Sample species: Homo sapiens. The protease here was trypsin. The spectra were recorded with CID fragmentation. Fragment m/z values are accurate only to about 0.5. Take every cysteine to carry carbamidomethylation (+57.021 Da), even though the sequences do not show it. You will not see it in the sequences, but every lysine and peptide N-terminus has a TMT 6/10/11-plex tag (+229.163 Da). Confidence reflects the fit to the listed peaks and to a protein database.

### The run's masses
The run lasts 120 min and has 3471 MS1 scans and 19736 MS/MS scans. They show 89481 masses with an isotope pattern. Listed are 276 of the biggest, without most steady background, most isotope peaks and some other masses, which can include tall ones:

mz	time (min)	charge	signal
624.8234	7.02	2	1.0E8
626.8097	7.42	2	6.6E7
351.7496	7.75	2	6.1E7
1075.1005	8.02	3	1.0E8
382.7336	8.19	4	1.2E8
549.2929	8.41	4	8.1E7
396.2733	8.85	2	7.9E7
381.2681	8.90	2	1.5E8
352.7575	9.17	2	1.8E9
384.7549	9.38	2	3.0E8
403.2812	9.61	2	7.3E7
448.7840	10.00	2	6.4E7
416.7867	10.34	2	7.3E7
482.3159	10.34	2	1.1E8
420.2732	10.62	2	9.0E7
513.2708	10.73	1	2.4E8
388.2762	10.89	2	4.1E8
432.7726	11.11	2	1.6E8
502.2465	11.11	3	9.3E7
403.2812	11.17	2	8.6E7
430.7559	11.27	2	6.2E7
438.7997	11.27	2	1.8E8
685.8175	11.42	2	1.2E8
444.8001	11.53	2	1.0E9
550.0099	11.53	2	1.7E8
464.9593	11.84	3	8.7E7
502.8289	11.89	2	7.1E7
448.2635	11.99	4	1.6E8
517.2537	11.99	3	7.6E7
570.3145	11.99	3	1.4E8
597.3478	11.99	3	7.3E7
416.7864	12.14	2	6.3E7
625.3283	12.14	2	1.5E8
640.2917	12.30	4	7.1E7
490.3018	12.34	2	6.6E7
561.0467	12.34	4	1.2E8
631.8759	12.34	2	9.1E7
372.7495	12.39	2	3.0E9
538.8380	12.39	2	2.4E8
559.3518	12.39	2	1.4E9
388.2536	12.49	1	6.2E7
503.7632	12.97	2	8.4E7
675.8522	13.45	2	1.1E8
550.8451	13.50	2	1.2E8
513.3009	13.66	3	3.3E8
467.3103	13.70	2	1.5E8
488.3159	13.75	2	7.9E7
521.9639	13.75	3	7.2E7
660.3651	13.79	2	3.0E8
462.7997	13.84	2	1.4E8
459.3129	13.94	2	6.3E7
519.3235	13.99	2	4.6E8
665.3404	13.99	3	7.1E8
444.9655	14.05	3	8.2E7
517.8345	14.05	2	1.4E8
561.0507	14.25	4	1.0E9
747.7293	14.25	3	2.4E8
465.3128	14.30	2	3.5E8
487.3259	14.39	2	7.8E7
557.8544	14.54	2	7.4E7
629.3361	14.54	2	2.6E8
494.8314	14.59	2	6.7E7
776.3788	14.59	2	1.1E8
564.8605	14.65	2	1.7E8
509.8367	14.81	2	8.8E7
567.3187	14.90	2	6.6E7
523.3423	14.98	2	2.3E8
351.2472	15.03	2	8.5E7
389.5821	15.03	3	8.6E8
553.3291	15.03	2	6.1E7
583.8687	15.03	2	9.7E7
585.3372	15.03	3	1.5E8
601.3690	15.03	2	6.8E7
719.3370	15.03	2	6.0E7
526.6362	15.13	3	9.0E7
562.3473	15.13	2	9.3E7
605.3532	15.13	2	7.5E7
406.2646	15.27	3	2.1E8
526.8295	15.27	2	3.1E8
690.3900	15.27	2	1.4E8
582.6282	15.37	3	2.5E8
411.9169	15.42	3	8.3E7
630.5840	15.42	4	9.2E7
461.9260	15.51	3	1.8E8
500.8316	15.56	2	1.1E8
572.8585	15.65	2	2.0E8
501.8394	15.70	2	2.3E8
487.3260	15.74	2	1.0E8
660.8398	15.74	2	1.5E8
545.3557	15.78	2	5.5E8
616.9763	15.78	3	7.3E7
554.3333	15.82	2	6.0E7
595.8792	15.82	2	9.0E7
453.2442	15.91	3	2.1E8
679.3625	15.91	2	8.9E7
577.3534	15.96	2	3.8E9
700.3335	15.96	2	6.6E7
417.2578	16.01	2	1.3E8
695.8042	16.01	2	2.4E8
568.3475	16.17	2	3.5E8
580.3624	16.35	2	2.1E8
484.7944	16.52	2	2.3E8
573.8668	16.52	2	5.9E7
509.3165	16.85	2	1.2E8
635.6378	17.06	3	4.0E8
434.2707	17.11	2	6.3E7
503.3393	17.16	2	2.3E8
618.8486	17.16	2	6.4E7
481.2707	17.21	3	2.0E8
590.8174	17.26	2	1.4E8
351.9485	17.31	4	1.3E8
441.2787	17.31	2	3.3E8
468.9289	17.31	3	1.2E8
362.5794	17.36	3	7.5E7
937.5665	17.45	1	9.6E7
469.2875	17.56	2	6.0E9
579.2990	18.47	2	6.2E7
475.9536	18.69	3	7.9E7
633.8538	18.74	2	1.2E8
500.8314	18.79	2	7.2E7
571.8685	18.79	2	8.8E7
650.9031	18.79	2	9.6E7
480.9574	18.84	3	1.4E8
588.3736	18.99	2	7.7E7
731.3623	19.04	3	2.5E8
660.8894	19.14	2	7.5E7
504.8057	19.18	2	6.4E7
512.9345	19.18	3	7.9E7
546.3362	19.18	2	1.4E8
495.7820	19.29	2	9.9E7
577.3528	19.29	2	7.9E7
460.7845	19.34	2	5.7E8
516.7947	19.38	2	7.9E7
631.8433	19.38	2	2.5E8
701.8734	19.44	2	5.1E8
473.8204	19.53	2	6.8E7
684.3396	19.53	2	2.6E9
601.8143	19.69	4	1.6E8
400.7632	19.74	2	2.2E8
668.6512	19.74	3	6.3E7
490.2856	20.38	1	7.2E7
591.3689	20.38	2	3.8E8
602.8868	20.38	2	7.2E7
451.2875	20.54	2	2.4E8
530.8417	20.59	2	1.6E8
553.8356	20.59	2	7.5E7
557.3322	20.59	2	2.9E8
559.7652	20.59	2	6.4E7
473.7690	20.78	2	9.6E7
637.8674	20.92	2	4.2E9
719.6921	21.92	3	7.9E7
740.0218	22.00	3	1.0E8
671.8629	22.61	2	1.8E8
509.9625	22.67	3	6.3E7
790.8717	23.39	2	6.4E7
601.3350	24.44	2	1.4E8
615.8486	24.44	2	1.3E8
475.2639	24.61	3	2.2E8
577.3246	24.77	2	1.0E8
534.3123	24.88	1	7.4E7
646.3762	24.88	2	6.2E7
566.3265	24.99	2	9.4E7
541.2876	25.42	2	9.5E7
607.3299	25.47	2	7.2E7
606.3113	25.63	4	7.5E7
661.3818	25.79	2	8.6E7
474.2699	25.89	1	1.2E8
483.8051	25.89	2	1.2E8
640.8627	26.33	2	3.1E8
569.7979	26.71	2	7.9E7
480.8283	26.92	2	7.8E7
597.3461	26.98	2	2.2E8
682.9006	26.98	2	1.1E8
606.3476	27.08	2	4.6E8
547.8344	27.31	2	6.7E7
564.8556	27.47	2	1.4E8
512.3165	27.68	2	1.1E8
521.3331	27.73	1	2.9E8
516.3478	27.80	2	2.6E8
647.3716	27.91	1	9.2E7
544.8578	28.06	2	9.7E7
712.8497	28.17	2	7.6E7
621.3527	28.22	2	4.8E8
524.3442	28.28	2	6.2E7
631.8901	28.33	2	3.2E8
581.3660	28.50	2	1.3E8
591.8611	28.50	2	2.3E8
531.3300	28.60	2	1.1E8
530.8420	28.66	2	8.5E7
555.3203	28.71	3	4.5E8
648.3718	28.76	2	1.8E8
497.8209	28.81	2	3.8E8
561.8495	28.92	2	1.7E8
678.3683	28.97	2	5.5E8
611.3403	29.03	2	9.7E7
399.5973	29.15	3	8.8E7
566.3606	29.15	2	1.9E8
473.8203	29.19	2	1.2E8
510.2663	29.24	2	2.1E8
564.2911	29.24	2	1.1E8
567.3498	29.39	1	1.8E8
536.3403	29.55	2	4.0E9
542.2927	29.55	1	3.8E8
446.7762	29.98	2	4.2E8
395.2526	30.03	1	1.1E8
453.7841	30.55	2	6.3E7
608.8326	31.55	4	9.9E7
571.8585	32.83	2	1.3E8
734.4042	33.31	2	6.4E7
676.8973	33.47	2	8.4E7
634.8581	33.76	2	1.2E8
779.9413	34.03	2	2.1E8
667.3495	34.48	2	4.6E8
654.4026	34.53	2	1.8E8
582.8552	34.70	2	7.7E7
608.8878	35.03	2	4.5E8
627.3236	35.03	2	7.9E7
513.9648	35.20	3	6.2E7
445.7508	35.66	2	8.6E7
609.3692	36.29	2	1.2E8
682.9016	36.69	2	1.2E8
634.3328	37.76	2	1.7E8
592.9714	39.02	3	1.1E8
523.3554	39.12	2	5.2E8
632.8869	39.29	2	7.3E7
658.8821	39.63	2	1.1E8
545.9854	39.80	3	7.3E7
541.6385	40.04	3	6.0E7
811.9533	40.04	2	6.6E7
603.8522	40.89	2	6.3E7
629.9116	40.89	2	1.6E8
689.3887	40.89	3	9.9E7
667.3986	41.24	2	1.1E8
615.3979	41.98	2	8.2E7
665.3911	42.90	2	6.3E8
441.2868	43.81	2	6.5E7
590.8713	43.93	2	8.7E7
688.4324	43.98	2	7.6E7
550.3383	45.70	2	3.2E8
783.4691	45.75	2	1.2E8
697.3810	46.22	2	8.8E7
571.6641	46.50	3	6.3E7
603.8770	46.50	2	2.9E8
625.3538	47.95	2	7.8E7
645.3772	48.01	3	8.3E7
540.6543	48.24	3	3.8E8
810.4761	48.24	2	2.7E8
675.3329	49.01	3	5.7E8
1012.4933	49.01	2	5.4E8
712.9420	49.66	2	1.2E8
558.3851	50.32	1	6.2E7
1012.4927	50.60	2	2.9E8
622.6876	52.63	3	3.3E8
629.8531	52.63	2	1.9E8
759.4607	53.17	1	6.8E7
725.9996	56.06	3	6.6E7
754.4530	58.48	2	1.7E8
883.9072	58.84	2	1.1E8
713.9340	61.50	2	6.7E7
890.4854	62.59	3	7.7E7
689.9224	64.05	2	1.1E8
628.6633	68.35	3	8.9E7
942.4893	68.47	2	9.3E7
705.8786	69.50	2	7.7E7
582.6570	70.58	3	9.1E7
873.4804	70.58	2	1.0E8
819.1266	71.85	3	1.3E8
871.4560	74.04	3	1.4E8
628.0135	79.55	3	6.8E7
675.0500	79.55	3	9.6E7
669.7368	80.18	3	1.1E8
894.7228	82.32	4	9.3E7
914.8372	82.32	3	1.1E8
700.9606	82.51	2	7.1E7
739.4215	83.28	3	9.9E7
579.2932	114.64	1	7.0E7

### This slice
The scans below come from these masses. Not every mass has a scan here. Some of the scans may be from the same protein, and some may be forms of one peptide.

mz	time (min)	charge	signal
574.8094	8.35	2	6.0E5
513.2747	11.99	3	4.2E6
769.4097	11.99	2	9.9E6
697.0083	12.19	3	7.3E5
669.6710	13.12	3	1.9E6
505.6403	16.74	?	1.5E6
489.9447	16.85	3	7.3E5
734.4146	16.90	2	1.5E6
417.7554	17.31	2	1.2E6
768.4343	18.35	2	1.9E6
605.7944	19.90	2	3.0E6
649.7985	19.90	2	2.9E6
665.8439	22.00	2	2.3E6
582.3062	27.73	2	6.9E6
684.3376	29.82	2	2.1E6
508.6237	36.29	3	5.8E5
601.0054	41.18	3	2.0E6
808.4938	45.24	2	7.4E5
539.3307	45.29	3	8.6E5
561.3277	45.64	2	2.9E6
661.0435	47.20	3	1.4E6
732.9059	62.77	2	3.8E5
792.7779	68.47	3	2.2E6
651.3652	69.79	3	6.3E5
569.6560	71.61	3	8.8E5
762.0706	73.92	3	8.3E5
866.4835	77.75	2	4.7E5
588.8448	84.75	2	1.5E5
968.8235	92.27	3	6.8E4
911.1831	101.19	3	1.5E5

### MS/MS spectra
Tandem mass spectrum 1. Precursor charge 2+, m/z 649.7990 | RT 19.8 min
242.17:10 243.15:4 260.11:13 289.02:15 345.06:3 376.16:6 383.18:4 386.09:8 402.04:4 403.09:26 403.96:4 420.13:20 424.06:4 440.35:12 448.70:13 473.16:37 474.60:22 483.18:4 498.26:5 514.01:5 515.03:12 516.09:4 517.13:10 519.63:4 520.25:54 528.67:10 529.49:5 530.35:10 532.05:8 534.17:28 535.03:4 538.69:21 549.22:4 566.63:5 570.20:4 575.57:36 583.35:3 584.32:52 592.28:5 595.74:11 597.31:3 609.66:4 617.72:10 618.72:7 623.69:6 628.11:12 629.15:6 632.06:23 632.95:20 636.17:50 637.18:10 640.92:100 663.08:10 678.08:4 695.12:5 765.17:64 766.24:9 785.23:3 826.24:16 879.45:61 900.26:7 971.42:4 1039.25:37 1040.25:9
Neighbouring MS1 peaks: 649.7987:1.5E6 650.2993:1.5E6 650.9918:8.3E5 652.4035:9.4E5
Annotated peaks: 640.92 = parent-H2O++ | 765.17 = b5+ | 879.45 = b6+ | 636.17 = b4+ | 473.16 = b3+ | 1039.25 = b7+ | 534.17 = y4+ | 403.09 = y3-NH3+ | 420.13 = y3+ | 826.24 = y6+ | 260.11 = y2+ | 517.13 = y4-NH3+ | 637.18 = b4+ isotope | 663.08 = y5+ | 766.24 = b5+ isotope | 1040.25 = b7+ isotope | 535.03 = y4+ isotope | 403.96 = y3-NH3+ isotope | 345.06 = b1+
Candidate: DGAYENCQL, confident, 99%
Protein: Microfibril-associated glycoprotein 3 (MFAP3, P55082)

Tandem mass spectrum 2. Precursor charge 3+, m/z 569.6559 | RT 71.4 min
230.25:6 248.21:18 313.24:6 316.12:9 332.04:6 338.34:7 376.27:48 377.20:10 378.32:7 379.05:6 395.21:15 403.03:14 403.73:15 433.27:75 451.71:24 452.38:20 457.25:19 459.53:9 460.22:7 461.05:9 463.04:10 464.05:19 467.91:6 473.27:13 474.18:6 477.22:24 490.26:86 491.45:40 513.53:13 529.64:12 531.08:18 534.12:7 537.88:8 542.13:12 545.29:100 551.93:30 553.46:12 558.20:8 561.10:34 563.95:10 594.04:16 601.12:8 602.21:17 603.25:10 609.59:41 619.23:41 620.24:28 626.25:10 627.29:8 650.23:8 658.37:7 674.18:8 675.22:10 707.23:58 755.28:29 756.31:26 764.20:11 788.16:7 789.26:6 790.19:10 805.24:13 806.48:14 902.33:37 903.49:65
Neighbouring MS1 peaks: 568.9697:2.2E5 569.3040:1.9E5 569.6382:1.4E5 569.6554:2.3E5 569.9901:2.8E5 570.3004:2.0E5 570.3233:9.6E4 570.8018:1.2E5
Annotated peaks: 545.29 = b7++ | 490.26 = y2+ | 376.27 = y1+ | 619.23 = y3+ | 609.59 = b8++ | 902.33 = b6+ | 755.28 = b5+ | 451.71 = b6++ | 602.21 = y3-NH3+ | 473.27 = y2-NH3+ | 805.24 = y4+ | 377.20 = y1+ isotope | 626.25 = b4+
Candidate: SPVIEFWENK, confident, 99%
Protein: Sodium- and chloride-dependent creatine transporter 1 (SLC6A8, P48029)

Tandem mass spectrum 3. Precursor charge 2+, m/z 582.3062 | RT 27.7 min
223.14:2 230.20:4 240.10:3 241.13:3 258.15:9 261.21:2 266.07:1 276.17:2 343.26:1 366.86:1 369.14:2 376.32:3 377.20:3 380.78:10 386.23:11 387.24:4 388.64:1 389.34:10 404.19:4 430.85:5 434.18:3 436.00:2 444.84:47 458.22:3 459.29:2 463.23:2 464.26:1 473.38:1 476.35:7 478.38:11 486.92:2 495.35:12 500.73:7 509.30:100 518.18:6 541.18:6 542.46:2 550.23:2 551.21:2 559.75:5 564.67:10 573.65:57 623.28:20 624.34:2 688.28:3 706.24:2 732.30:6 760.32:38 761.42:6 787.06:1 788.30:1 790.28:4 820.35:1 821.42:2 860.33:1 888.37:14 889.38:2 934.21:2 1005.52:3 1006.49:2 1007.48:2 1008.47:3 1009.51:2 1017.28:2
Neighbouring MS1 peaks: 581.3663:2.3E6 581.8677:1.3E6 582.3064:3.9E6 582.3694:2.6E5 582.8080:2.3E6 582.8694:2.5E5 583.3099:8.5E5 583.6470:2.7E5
Annotated peaks: 509.30 = b6++ | 573.65 = parent-H2O++ | 444.84 = b5++ | 760.32 = b4+ | 623.28 = b3+ | 888.37 = b5+ | 386.23 = y3-H2O+ | 380.78 = b4++ | 258.15 = y2-H2O+ | 476.35 = b2+ | 541.18 = y4+ | 761.42 = b4+ isotope | 404.19 = y3+ | 377.20 = b1+ | 688.28 = y5+ | 458.22 = b2-H2O+ | 889.38 = b5+ isotope | 624.34 = b3+ isotope
Candidate: FVFHQEQ, confident, 99%
Protein: Isoform 1 of Four and a half LIM domains protein 1 (FHL1, Q13642-1) (or a close relative)

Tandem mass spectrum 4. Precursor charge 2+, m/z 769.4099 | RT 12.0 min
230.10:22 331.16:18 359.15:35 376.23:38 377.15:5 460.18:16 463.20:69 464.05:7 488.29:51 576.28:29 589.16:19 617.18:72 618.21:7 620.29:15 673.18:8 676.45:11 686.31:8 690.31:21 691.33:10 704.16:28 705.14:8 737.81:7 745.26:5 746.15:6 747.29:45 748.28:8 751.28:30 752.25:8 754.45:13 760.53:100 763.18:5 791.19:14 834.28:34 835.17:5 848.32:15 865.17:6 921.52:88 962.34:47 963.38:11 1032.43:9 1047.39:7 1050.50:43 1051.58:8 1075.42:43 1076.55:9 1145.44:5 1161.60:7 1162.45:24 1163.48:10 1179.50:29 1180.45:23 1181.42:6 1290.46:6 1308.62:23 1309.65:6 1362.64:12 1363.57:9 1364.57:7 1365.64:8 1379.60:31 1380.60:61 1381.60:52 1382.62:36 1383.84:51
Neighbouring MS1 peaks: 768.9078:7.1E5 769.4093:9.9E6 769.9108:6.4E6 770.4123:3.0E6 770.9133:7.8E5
Annotated peaks: 760.53 = parent-H2O++ | 921.52 = y7+ | 617.18 = b3+ | 463.20 = y2+ | 488.29 = b2+ | 962.34 = b7+ | 747.29 = y5+ | 1050.50 = y8+ | 1075.42 = b8+ | 376.23 = y1+ | 359.15 = b1+ | 834.28 = y6+ | 1179.50 = y9+ | 576.28 = y3+ | 704.16 = b4+ | 1162.45 = b9+ | 1180.45 = y9+ isotope | 690.31 = y4+ | 589.16 = a3+ | 331.16 = a1+ | 460.18 = a2+ | 848.32 = b6+ | 791.19 = b5+ | 963.38 = b7+ isotope | 1163.48 = b9+ isotope | 691.33 = y4+ isotope | 1076.55 = b8+ isotope | 1032.43 = y8-H2O+ | 705.14 = b4+ isotope | 686.31 = b4-H2O+ | 1051.58 = y8+ isotope | 748.28 = y5+ isotope | 618.21 = b3+ isotope | 464.05 = y2+ isotope | 1047.39 = a8+ | 1161.60 = y9-H2O+ | 763.18 = a5+ | 835.17 = y6+ isotope | 377.15 = y1+ isotope | 1145.44 = b9-NH3+
Candidate: EEESSGNISK, confident, 99%
Protein: E3 ubiquitin-protein ligase RBBP6 (RBBP6, Q7Z6E9)

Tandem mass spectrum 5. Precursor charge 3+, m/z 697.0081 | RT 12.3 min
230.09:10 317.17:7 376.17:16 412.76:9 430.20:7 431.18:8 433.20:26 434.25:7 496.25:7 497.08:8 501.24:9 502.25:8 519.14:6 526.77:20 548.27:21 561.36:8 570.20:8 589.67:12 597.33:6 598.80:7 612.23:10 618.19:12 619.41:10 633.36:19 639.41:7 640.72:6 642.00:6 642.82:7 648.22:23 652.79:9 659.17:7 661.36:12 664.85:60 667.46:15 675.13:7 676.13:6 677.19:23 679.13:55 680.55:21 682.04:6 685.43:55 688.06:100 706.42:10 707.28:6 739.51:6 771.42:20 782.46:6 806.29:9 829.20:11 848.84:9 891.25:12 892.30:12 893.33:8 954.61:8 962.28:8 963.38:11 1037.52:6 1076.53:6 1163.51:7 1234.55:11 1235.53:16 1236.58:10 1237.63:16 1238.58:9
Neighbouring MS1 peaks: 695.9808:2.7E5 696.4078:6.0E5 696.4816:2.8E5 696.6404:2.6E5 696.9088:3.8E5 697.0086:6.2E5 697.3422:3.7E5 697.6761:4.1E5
Annotated peaks: 433.20 = y2+ | 677.19 = y4+ | 548.27 = y3+ | 526.77 = b8++ | 771.42 = b13++ | 633.36 = y10++ or b11-H2O++ | 376.17 = y1+ | 589.67 = b10-H2O++ | 829.20 = b14++ | 612.23 = b4+ | 412.76 = b6++ | 806.29 = y5+ | 570.20 = b9++ | 497.08 = a3+ | 561.36 = b9-H2O++ | 434.25 = y2+ isotope | 598.80 = b10++ | 1037.52 = y8+ | 519.14 = y8++ | 739.51 = y12++
Candidate: AHSSPDLDSGSEEDGK, confident, 99%
Protein: Leucine-rich repeats and immunoglobulin-like domains protein 3 (LRIG3, Q6UXM1)

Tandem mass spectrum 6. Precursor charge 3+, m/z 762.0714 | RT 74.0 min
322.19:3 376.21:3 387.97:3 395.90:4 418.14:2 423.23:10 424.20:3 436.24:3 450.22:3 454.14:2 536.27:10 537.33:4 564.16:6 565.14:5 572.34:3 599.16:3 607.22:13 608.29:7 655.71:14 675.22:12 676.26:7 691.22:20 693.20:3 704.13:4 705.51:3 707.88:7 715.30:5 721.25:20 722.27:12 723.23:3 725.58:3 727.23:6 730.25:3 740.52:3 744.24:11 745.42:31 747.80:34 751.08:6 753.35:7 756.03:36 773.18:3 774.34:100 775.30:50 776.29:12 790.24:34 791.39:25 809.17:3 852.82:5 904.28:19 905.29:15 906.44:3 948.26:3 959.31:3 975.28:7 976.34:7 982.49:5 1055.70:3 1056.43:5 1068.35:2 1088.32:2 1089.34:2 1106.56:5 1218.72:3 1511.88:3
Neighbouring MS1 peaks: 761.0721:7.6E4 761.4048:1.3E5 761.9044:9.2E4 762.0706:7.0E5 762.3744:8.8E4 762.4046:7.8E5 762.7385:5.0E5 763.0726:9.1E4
Annotated peaks: 774.34 = b5+ | 775.30 = b5+ isotope | 790.24 = y6+ | 747.80 = b12++ | 691.22 = b11++ | 904.28 = y7+ | 655.71 = b10++ | 675.22 = b4+ | 536.27 = y9-NH3++ or y9-H2O++ | 975.28 = y8+ | 564.16 = y4+ | 322.19 = y2+ | 693.20 = y5+ | 450.22 = y3+ | 1088.32 = y9+
Candidate: MSNLVPPVELANPENQFR, confident, 99%
Protein: Guanine nucleotide-binding protein G(s) subunit alpha isoforms short (GNAS, P63092)

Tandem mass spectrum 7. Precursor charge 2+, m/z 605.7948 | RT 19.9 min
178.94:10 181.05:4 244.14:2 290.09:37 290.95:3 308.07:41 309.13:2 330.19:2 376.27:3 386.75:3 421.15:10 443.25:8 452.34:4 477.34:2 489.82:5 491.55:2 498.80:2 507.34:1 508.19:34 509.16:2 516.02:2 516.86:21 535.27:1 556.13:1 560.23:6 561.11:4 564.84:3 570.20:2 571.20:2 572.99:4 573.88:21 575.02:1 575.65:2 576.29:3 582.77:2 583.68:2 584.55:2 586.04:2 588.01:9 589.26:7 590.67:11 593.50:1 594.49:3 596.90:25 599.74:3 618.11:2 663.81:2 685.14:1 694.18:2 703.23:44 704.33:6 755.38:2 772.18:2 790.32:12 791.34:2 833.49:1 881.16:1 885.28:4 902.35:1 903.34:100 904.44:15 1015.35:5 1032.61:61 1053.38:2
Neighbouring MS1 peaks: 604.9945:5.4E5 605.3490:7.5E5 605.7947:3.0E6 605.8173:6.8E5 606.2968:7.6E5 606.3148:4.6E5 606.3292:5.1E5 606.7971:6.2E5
Annotated peaks: 903.34 = b7+ | 1032.61 = b8+ | 703.23 = b5+ | 308.07 = y2+ | 290.09 = y2-H2O+ | 508.19 = y4+ | 596.90 = parent-H2O++ | 904.44 = b7+ isotope | 790.32 = b6+ | 178.94 = y1+ | 421.15 = y3+ | 589.26 = y5-H2O+ | 704.33 = b5+ isotope | 885.28 = b7-H2O+ | 576.29 = a4+ | 509.16 = y4+ isotope | 694.18 = y6+ | 791.34 = b6+ isotope
Candidate: EGTSVSLEC, possible, 50% / EGTSVSIEC, possible, 50%
Mass alone cannot separate the I and L versions.
Protein: Microfibril-associated glycoprotein 3 (MFAP3, P55082) (or a close relative)

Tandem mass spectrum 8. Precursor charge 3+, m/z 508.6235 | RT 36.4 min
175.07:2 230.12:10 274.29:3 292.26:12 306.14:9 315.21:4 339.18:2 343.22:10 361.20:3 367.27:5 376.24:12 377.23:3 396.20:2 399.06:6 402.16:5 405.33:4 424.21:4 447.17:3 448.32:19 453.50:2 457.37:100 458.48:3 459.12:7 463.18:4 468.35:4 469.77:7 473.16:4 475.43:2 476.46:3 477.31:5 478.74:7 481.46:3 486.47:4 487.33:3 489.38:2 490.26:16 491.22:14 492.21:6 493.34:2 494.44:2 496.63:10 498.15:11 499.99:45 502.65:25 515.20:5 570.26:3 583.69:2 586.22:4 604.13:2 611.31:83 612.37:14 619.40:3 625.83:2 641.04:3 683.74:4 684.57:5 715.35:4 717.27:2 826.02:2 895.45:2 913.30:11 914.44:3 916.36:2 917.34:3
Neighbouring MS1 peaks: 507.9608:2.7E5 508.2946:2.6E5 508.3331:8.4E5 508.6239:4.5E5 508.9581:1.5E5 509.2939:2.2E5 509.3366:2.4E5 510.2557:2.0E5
Annotated peaks: 457.37 = y8++ | 611.31 = b3+ | 502.65 = parent-H2O+++ | 448.32 = y8-H2O++ | 612.37 = b3+ isotope | 913.30 = y8+ | 498.15 = b2+ | 496.63 = b7-H2O++ or b7-NH3++ | 306.14 = b3++ | 469.77 = b6++ | 515.20 = y4+ | 402.16 = y3+ | 367.27 = b1+ | 586.22 = y5+ | 715.35 = y6+ | 914.44 = y8+ isotope | 175.07 = y1+ | 625.83 = b9++ | 339.18 = a1+
Candidate: HMIPTEALQVR, confident, 99%
Protein: Rho guanine nucleotide exchange factor TIAM1 (TIAM1, Q13009)

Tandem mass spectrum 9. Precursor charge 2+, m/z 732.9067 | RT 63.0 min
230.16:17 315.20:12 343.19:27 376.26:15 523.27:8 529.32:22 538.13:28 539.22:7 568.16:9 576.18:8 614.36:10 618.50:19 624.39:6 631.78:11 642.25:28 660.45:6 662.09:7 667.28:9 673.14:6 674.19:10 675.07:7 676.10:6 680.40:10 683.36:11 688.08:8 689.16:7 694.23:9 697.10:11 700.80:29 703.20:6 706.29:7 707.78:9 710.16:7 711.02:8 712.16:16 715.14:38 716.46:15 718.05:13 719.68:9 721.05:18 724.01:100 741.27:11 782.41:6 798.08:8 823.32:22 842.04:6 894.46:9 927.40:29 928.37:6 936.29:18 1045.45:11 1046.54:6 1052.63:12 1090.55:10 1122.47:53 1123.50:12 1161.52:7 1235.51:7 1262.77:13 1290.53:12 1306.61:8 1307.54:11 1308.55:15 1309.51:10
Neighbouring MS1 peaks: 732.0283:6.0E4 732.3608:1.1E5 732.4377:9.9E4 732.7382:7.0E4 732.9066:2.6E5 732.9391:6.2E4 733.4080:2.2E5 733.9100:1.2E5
Annotated peaks: 724.01 = parent-H2O++ | 1122.47 = y9+ | 927.40 = b6+ | 642.25 = b3+ | 538.13 = y4+ | 343.19 = b1+ | 529.32 = b2+ | 823.32 = y7+ | 936.29 = y8+ | 1123.50 = y9+ isotope | 1290.53 = b9+ | 315.20 = a1+ | 741.27 = b4+ | 614.36 = a3+ | 1090.55 = b7+ | 667.28 = y5+ | 1161.52 = b8+ | 706.29 = y6-H2O+ | 539.22 = y4+ isotope | 624.39 = b3-H2O+ | 928.37 = b6+ isotope
Candidate: IWIVGEYAER, confident, 99%
Protein: AP-2 complex subunit beta (AP2B1, P63010) (or a close relative)

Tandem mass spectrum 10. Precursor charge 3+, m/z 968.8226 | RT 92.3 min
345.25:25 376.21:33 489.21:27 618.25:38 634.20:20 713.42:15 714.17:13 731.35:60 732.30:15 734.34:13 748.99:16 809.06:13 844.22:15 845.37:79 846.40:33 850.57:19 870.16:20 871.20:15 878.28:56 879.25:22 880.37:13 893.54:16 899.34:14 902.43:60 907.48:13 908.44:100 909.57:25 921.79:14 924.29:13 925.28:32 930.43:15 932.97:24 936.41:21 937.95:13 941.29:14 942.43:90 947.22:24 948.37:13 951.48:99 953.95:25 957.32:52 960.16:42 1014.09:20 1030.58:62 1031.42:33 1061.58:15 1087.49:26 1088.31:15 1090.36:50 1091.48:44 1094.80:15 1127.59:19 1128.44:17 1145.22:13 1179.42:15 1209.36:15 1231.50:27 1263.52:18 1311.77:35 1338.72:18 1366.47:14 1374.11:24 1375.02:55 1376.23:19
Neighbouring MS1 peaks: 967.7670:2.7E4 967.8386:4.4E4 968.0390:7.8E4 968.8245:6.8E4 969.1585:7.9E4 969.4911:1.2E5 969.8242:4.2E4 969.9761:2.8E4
Annotated peaks: none made
Candidate: unknown

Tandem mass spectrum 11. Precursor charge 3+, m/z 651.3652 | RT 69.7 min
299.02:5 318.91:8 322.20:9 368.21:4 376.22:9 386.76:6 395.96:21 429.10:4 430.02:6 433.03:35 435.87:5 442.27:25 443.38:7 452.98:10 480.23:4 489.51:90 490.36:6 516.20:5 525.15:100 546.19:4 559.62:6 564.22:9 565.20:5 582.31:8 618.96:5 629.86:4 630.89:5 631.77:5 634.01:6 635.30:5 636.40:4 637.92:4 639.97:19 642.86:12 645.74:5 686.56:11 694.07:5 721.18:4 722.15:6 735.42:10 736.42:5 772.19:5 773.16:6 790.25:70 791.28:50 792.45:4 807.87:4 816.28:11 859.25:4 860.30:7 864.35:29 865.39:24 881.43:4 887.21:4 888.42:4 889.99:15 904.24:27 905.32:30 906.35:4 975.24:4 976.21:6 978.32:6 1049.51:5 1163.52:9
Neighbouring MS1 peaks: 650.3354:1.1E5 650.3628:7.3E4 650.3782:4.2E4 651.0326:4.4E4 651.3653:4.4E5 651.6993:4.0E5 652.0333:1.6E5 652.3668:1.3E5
Against scan 6, the neutral mass is about 332.12 Da lighter. Shared peaks include scan 6's y2+, y4+, y6+ and y7+. Shifted by that mass, divided by the ion's charge: scan 6's b5+ to 442.27 (b2+ here), b10++ to 489.51 (b7++ here), b11++ to 525.15 (b8++ here).
Annotated peaks: 525.15 = b8++ | 489.51 = b7++ | 790.25 = y6+ | 433.03 = b6++ or y3-NH3+ | 864.35 = b6+ | 904.24 = y7+ | 442.27 = b2+ | 395.96 = y6++ | 816.28 = b13++ | 735.42 = b5+ | 452.98 = y7++ | 564.22 = y4+ | 322.20 = y2+ | 582.31 = b9++ | 443.38 = b2+ isotope | 736.42 = b5+ isotope | 546.19 = y4-H2O+
Candidate: LVPPVELANPENQFR, confident, 99%
Protein: Guanine nucleotide-binding protein G(s) subunit alpha isoforms short (GNAS, P63092)

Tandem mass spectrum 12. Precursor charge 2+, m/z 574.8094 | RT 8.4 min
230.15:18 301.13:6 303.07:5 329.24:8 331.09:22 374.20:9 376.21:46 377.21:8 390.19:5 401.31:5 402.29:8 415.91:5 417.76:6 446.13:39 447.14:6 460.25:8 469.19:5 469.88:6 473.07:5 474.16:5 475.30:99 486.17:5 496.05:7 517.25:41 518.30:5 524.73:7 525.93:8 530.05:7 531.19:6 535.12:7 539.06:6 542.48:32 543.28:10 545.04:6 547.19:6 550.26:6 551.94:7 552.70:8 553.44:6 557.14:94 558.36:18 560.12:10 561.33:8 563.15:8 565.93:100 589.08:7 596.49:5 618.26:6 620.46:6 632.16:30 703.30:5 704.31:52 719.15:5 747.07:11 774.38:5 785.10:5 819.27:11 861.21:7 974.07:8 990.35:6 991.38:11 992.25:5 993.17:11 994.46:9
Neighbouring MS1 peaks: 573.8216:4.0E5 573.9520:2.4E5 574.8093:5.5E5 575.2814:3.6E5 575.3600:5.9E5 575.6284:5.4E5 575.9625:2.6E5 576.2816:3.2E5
Annotated peaks: 565.93 = parent-H2O++ | 517.25 = b3+ | 632.16 = y5+ | 747.07 = y6+ or b5+ | 374.20 = y6++ or a2+ | 974.07 = b7+ | 861.21 = b6+ | 618.26 = b4+ | 301.13 = b1+ | 719.15 = a5+ | 518.30 = b3+ isotope
Candidate: ATDTENIR, confident, 98%
Protein: Guanine nucleotide-binding protein subunit alpha-11 (GNA11, P29992) (or a close relative)

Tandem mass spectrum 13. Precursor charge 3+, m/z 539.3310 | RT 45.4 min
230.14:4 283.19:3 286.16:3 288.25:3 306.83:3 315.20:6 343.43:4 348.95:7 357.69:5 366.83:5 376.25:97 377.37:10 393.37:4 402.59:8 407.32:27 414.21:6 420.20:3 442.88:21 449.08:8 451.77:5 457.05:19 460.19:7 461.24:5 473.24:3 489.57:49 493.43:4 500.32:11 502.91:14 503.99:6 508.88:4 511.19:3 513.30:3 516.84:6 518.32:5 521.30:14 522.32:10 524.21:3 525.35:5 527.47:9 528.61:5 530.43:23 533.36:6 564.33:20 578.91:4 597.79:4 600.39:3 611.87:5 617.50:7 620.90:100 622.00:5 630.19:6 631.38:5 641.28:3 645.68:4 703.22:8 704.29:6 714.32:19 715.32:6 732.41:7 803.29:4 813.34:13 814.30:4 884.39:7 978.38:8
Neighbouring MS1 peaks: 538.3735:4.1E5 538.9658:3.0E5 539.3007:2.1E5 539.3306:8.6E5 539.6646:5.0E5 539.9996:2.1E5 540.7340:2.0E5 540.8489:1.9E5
Annotated peaks: 620.90 = b10++ | 376.25 = y1+ | 489.57 = y2+ | 407.32 = b6++ | 442.88 = b7++ or y6-H2O++ | 564.33 = b9++ | 714.32 = b5+ | 813.34 = b6+ | 500.32 = a3+ or b8++ | 377.37 = y1+ isotope | 732.41 = y4+ | 617.50 = y3+ | 715.32 = b5+ isotope | 315.20 = a1+ | 451.77 = y6++ | 814.30 = b6+ isotope
Candidate: LGQSVVADQLK, confident, 99%
Protein: Adenylate cyclase type 9 (ADCY9, O60503)

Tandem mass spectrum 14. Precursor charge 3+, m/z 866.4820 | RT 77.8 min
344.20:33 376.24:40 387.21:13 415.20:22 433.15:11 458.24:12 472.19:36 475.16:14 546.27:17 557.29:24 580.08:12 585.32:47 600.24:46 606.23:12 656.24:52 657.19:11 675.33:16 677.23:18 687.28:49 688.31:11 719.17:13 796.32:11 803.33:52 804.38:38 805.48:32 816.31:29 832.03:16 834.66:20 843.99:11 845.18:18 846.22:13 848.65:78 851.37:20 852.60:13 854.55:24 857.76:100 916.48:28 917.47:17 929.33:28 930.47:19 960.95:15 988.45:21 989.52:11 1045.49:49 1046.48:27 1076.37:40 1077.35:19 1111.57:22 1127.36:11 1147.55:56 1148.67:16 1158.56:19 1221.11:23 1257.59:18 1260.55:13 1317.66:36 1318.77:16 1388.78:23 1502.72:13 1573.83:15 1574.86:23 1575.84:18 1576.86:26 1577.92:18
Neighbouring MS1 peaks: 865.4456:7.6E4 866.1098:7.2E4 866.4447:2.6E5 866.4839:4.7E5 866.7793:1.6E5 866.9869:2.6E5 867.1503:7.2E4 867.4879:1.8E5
Annotated peaks: none made
Candidate: no confident match

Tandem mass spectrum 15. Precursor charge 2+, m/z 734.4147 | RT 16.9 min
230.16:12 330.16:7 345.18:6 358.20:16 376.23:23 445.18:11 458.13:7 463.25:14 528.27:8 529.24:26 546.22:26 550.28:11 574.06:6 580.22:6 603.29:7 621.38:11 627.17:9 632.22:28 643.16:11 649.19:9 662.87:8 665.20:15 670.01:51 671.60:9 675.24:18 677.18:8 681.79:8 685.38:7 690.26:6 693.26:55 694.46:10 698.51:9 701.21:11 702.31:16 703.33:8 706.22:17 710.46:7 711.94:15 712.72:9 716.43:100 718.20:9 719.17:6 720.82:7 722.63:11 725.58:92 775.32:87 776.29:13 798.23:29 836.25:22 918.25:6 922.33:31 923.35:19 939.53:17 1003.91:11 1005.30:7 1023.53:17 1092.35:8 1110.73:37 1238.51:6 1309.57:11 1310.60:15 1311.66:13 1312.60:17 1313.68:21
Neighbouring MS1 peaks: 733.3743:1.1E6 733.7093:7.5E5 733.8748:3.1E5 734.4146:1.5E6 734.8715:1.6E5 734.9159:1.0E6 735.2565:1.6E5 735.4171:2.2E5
Annotated peaks: 725.58 = parent-H2O++ | 775.32 = y5+ | 693.26 = b4+ | 1110.73 = y8+ | 922.33 = y6+ | 529.24 = b3-NH3+ | 546.22 = b3+ | 376.23 = y1+ | 923.35 = y6+ isotope | 675.24 = b4-H2O+ | 1023.53 = y7+ | 358.20 = b1+ | 463.25 = y2+ | 776.29 = y5+ isotope | 445.18 = b2+ | 550.28 = y3+ | 1092.35 = b8+ | 528.27 = b3-H2O+ | 330.16 = a1+
Candidate: QSTFPQSSK, confident, 99%
Protein: Adenomatous polyposis coli protein (APC, P25054)

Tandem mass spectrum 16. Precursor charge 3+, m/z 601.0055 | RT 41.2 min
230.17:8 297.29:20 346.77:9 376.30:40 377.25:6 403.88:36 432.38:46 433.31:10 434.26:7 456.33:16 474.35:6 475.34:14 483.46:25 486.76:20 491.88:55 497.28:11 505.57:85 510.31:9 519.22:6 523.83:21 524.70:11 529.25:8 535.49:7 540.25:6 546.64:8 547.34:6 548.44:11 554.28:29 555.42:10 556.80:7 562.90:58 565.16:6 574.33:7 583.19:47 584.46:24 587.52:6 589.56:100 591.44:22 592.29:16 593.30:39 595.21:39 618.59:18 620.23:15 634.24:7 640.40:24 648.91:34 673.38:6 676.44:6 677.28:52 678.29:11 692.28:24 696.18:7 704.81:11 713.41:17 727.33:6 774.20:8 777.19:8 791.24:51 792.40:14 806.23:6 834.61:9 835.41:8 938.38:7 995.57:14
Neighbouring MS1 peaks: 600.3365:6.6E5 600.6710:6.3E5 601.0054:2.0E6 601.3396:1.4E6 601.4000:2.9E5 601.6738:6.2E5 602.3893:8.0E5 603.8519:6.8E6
Annotated peaks: 505.57 = b7++ or y2+ | 562.90 = b8++ | 677.28 = y4+ | 791.24 = y5+ | 432.38 = b6++ | 376.30 = y1+ | 593.30 = b3+ | 595.21 = parent-H2O+++ | 403.88 = b5++ | 648.91 = b10++ | 692.28 = b4+ | 591.44 = b9++ | 297.29 = b3++ | 713.41 = b11++ | 456.33 = b2+ | 620.23 = y3+ | 995.57 = y7+ | 792.40 = y5+ isotope | 678.29 = y4+ isotope | 346.77 = b4++ | 774.20 = y5-NH3+ | 938.38 = y6+ | 806.23 = b5+ | 377.25 = y1+ isotope | 673.38 = y10++
Candidate: ILHVNGFNGDEK, confident, 99%
Protein: a variant or close relative of Guanine nucleotide-binding protein G(s) subunit alpha isoforms short (GNAS, P63092)

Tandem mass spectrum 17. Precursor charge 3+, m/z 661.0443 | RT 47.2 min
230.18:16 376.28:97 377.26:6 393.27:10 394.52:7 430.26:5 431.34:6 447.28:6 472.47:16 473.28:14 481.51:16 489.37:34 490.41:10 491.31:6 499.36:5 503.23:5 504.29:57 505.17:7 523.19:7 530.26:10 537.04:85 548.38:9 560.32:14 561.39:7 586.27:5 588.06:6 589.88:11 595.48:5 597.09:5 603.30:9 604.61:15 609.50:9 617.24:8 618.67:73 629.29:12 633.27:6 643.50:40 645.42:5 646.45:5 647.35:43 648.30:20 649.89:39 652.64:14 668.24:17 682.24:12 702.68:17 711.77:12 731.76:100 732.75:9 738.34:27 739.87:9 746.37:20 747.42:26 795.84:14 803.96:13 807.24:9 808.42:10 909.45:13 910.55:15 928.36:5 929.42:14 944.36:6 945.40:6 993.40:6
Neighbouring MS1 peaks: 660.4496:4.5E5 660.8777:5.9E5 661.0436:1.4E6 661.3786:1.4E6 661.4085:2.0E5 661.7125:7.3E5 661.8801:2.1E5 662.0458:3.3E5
Annotated peaks: 376.28 = y1+ | 537.04 = b7++ | 618.67 = b8++ | 647.35 = y4+ | 643.50 = y9-H2O++ | 489.37 = y2+ | 746.37 = y5+ | 648.30 = y4+ isotope | 668.24 = b9++ | 652.64 = y9++ | 560.32 = y3+ | 909.45 = y6+ | 711.77 = b10++ | 629.29 = y4-H2O+ | 490.41 = y2+ isotope | 807.24 = b5+ | 561.39 = y3+ isotope | 944.36 = b6+ | 588.06 = y8++ | 377.26 = y1+ isotope | 430.26 = b2+ | 503.23 = a3+
Candidate: VTTFEHQYVSAIK, confident, 99%
Protein: Guanine nucleotide-binding protein subunit alpha-11 (GNA11, P29992)

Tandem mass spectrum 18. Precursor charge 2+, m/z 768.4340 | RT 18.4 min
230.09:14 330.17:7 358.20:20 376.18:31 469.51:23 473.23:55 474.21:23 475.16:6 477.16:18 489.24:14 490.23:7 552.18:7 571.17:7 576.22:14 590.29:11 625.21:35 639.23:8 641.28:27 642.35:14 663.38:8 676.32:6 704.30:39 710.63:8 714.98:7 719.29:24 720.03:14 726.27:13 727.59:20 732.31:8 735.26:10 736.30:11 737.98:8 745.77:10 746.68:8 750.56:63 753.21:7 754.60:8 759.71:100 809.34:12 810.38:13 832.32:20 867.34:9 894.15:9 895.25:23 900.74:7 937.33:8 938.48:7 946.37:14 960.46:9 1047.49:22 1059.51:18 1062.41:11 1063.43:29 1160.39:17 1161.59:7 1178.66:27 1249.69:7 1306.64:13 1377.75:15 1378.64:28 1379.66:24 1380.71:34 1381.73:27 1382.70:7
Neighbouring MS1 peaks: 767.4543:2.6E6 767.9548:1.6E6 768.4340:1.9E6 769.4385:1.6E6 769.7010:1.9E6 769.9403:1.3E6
Annotated peaks: 759.71 = parent-H2O++ | 704.30 = y4+ or b4+ | 376.18 = y1+ | 1178.66 = y8+ | 1047.49 = y7+ | 358.20 = b1+ or y1-H2O+ | 832.32 = y5+ or b5+ | 477.16 = y2+ | 1059.51 = b7+ | 1160.39 = b8+ | 489.24 = b2+ | 576.22 = b3+ | 946.37 = b6+ | 590.29 = y3+ | 960.46 = y6+ | 330.17 = a1+ | 676.32 = a4+
Candidate: QMSQQNLTK, confident, 99%
Protein: Adenomatous polyposis coli protein (APC, P25054)

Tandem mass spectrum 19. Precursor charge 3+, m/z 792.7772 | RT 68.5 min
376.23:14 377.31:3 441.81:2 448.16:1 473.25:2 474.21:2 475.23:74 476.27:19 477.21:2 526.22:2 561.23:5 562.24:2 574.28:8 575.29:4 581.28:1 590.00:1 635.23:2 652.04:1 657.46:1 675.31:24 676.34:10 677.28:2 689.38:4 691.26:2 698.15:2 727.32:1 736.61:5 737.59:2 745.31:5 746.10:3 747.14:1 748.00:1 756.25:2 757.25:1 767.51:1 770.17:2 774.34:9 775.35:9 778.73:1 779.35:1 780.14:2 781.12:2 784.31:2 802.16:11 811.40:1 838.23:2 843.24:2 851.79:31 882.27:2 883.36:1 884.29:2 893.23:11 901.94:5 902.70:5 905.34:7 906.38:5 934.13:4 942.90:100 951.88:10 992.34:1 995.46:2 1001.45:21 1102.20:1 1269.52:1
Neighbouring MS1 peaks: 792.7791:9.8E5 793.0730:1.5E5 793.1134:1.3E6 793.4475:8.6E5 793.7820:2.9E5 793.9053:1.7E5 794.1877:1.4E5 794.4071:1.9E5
Annotated peaks: 942.90 = b16-H2O++ | 475.23 = y2+ | 851.79 = b14++ | 675.31 = y4+ | 1001.45 = b17++ | 476.27 = y2+ isotope | 376.23 = y1+ | 893.23 = b15-H2O++ or b15-NH3++ | 802.16 = b13++ | 951.88 = b16++ | 676.34 = y4+ isotope | 774.34 = y5+ | 574.28 = y3+ | 905.34 = b6+ | 561.23 = b3+ | 901.94 = b15++ | 906.38 = b6+ isotope | 745.31 = b12++ | 689.38 = b4+ | 575.29 = y3+ isotope | 377.31 = y1+ isotope | 562.24 = b3+ isotope
Candidate: FAIQTDPNSNDGLVTVVK, confident, 99%
Protein: Cadherin-2 (CDH2, P19022)

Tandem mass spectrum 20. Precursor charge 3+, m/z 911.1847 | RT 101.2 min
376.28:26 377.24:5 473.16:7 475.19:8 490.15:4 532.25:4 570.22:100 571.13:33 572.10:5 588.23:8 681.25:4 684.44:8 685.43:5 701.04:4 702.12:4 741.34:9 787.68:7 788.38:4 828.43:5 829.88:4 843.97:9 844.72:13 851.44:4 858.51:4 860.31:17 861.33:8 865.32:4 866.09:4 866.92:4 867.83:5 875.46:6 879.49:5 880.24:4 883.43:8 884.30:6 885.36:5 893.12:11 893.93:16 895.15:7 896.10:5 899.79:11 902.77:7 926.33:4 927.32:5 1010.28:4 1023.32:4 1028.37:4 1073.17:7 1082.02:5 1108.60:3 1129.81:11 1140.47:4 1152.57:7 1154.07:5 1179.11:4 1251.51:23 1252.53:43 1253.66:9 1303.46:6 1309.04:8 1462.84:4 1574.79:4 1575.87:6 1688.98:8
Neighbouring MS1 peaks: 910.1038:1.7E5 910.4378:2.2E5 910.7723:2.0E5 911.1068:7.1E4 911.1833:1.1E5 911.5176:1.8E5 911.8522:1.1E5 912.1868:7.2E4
Annotated peaks: 570.22 = y3+ | 1252.53 = y10-H2O+ | 571.13 = y3+ isotope | 376.28 = y1+ | 1251.51 = b9+ | 860.31 = b6+ | 844.72 = b13++ | 1129.81 = b19++ | 741.34 = y5+ | 1253.66 = y10-H2O+ isotope | 684.44 = y4+ | 861.33 = b6+ isotope | 473.16 = y2+ | 1152.57 = b8+ | 828.43 = y6+ | 685.43 = y4+ isotope | 1140.47 = y9-NH3+ | 926.33 = y7-NH3+ | 490.15 = b2+ | 1023.32 = b7+ | 1574.79 = b12+
Candidate: FLEAGIYEVPIIITDSGNPPK, confident, 99%
Protein: Cadherin-2 (CDH2, P19022)

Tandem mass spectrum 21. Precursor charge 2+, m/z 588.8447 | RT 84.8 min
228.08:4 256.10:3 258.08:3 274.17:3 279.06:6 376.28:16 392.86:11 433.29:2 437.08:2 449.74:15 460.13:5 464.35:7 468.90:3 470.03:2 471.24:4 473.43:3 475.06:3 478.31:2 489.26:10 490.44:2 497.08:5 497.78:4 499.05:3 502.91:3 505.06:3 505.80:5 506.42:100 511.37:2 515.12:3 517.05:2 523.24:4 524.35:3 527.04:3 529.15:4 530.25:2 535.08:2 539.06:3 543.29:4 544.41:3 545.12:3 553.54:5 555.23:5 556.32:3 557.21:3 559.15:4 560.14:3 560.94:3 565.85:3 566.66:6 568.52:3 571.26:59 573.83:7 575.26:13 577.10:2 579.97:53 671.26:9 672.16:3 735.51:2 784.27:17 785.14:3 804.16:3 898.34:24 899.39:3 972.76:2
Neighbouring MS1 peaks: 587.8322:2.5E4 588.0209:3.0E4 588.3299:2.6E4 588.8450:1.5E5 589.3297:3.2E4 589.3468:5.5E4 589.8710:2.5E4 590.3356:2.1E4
Annotated peaks: 506.42 = y4+ | 579.97 = parent-H2O++ | 898.34 = b6+ | 784.27 = b5+ | 392.86 = y3+ | 489.26 = y4-NH3+ | 671.26 = b4+ | 279.06 = y2+ | 471.24 = b2+ | 672.16 = b4+ isotope | 785.14 = b5+ isotope | 899.39 = b6+ isotope | 490.44 = y4-NH3+ isotope | 577.10 = y5+
Candidate: LQEALNLF, probable, 90%
Protein: Guanine nucleotide-binding protein G(s) subunit alpha isoforms short (GNAS, P63092)

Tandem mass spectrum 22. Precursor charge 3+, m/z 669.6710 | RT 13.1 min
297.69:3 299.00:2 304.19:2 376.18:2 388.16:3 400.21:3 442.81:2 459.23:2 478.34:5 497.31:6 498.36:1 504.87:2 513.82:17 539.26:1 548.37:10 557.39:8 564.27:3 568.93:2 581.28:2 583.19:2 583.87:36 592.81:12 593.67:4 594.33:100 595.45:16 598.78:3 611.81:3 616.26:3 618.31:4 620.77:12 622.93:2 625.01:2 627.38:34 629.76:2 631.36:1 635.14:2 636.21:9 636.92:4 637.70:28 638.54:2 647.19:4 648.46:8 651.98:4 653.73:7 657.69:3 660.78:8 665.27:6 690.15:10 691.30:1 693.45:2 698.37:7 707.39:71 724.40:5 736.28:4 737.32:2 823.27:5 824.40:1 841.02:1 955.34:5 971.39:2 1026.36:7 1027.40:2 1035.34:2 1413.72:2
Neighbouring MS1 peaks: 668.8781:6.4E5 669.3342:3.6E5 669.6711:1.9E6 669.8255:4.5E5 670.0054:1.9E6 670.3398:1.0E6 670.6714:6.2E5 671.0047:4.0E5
Annotated peaks: 594.33 = y5+ | 707.39 = b13++ | 583.87 = b10-H2O++ | 627.38 = b11-H2O++ | 513.82 = b8++ | 595.45 = y5+ isotope | 592.81 = b10++ | 548.37 = b9-H2O++ | 690.15 = b4+ | 636.21 = b11++ | 557.39 = b9++ | 1026.36 = b8+ | 698.37 = b13-H2O++ | 665.27 = y6+ | 497.31 = y4+ | 823.27 = y8+ | 955.34 = b7+ | 736.28 = y7+ | 647.19 = y6-H2O+ | 297.69 = y5++ | 400.21 = y3+ | 1027.40 = b8+ isotope | 737.32 = y7+ isotope | 824.40 = y8+ isotope | 691.30 = b4+ isotope | 498.36 = y4+ isotope
Candidate: SEDEPPAASASAAPPPQR, confident, 99%
Protein: PRKC apoptosis WT1 regulator protein (PAWR, Q96IZ0)

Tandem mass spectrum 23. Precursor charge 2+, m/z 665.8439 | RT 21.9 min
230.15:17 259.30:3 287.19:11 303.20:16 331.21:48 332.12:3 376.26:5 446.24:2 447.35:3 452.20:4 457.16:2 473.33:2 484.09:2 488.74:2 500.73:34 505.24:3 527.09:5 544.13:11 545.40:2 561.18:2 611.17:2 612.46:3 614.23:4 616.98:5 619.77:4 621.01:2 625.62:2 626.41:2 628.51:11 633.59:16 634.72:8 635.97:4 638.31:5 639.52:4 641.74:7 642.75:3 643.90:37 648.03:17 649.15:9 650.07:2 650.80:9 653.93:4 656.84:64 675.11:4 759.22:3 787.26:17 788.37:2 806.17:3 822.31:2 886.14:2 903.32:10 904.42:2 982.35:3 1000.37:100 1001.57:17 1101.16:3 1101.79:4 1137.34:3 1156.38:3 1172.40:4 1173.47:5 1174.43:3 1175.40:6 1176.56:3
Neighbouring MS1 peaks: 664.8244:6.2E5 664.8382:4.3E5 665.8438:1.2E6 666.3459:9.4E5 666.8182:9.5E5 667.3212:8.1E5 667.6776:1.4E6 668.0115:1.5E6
Annotated peaks: 1000.37 = y9+ | 656.84 = parent-H2O++ | 331.21 = b1+ | 500.73 = y9++ | 787.26 = b5+ | 1001.57 = y9+ isotope | 303.20 = y2+ or a1+ | 544.13 = y5+ | 903.32 = y8+ | 638.31 = b4-H2O+ | 527.09 = y5-NH3+ | 675.11 = y6+ | 452.20 = y8++ | 806.17 = y7+ | 1156.38 = b9+ | 982.35 = y9-H2O+ | 904.42 = y8+ isotope
Candidate: TPPMMPGSQR, confident, 99%
Protein: Erbin (ERBIN, Q96RT1)

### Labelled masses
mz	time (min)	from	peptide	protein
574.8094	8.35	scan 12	ATDTENIR	GNA11 (or a close relative)
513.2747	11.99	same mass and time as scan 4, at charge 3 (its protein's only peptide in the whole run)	EEESSGNISK	RBBP6 (rests on one peptide)
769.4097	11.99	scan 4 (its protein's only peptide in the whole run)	EEESSGNISK	RBBP6 (rests on one peptide)
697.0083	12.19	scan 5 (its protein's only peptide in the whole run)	AHSSPDLDSGSEEDGK	LRIG3 (rests on one peptide)
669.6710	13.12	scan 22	SEDEPPAASASAAPPPQR	PAWR
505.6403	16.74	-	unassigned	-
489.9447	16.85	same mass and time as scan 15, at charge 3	QSTFPQSSK	APC
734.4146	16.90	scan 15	QSTFPQSSK	APC
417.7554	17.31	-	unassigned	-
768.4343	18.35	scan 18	QMSQQNLTK	APC
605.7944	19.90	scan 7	EGTSVSLEC (I or L uncertain)	MFAP3 (or a close relative)
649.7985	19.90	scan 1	DGAYENCQL	MFAP3
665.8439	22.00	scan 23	TPPMMPGSQR	ERBIN
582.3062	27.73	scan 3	FVFHQEQ	FHL1 (or a close relative)
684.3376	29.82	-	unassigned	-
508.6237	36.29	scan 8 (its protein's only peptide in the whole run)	HMIPTEALQVR	TIAM1 (rests on one peptide)
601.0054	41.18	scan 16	ILHVNGFNGDEK	a variant or close relative of GNAS
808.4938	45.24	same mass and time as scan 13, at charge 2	LGQSVVADQLK	ADCY9
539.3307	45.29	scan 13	LGQSVVADQLK	ADCY9
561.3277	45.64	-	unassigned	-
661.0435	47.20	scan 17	VTTFEHQYVSAIK	GNA11
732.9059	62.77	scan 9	IWIVGEYAER	AP2B1 (or a close relative)
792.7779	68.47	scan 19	FAIQTDPNSNDGLVTVVK	CDH2
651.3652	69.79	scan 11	LVPPVELANPENQFR	GNAS
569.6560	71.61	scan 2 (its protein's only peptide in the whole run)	SPVIEFWENK	SLC6A8 (rests on one peptide)
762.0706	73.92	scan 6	MSNLVPPVELANPENQFR	GNAS
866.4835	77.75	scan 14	unassigned	-
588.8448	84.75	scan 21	LQEALNLF	GNAS
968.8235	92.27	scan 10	unassigned	-
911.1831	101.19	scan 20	FLEAGIYEVPIIITDSGNPPK	CDH2

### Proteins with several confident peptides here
- Scans 1 and 7: 2 peptides of Microfibril-associated glycoprotein 3 (MFAP3, P55082). These scans cover residues 65-73 and 354-362 of its 362 residues. 1 of the peptides could also come from a close relative.
- Scans 6, 11, 16 and 21: 4 peptides of Guanine nucleotide-binding protein G(s) subunit alpha isoforms short (GNAS, P63092) or of its close relatives.
- Scans 12 and 17: 2 peptides of Guanine nucleotide-binding protein subunit alpha-11 (GNA11, P29992). These scans cover residues 121-133 and 331-338 of its 359 residues. 1 of the peptides could also come from a close relative.
- Scans 15 and 18: 2 peptides of Adenomatous polyposis coli protein (APC, P25054). These scans cover residues 1930-1938 and 2372-2380 of its 2843 residues.
- Scans 19 and 20: 2 peptides of Cadherin-2 (CDH2, P19022). These scans cover residues 431-448 and 670-690 of its 906 residues.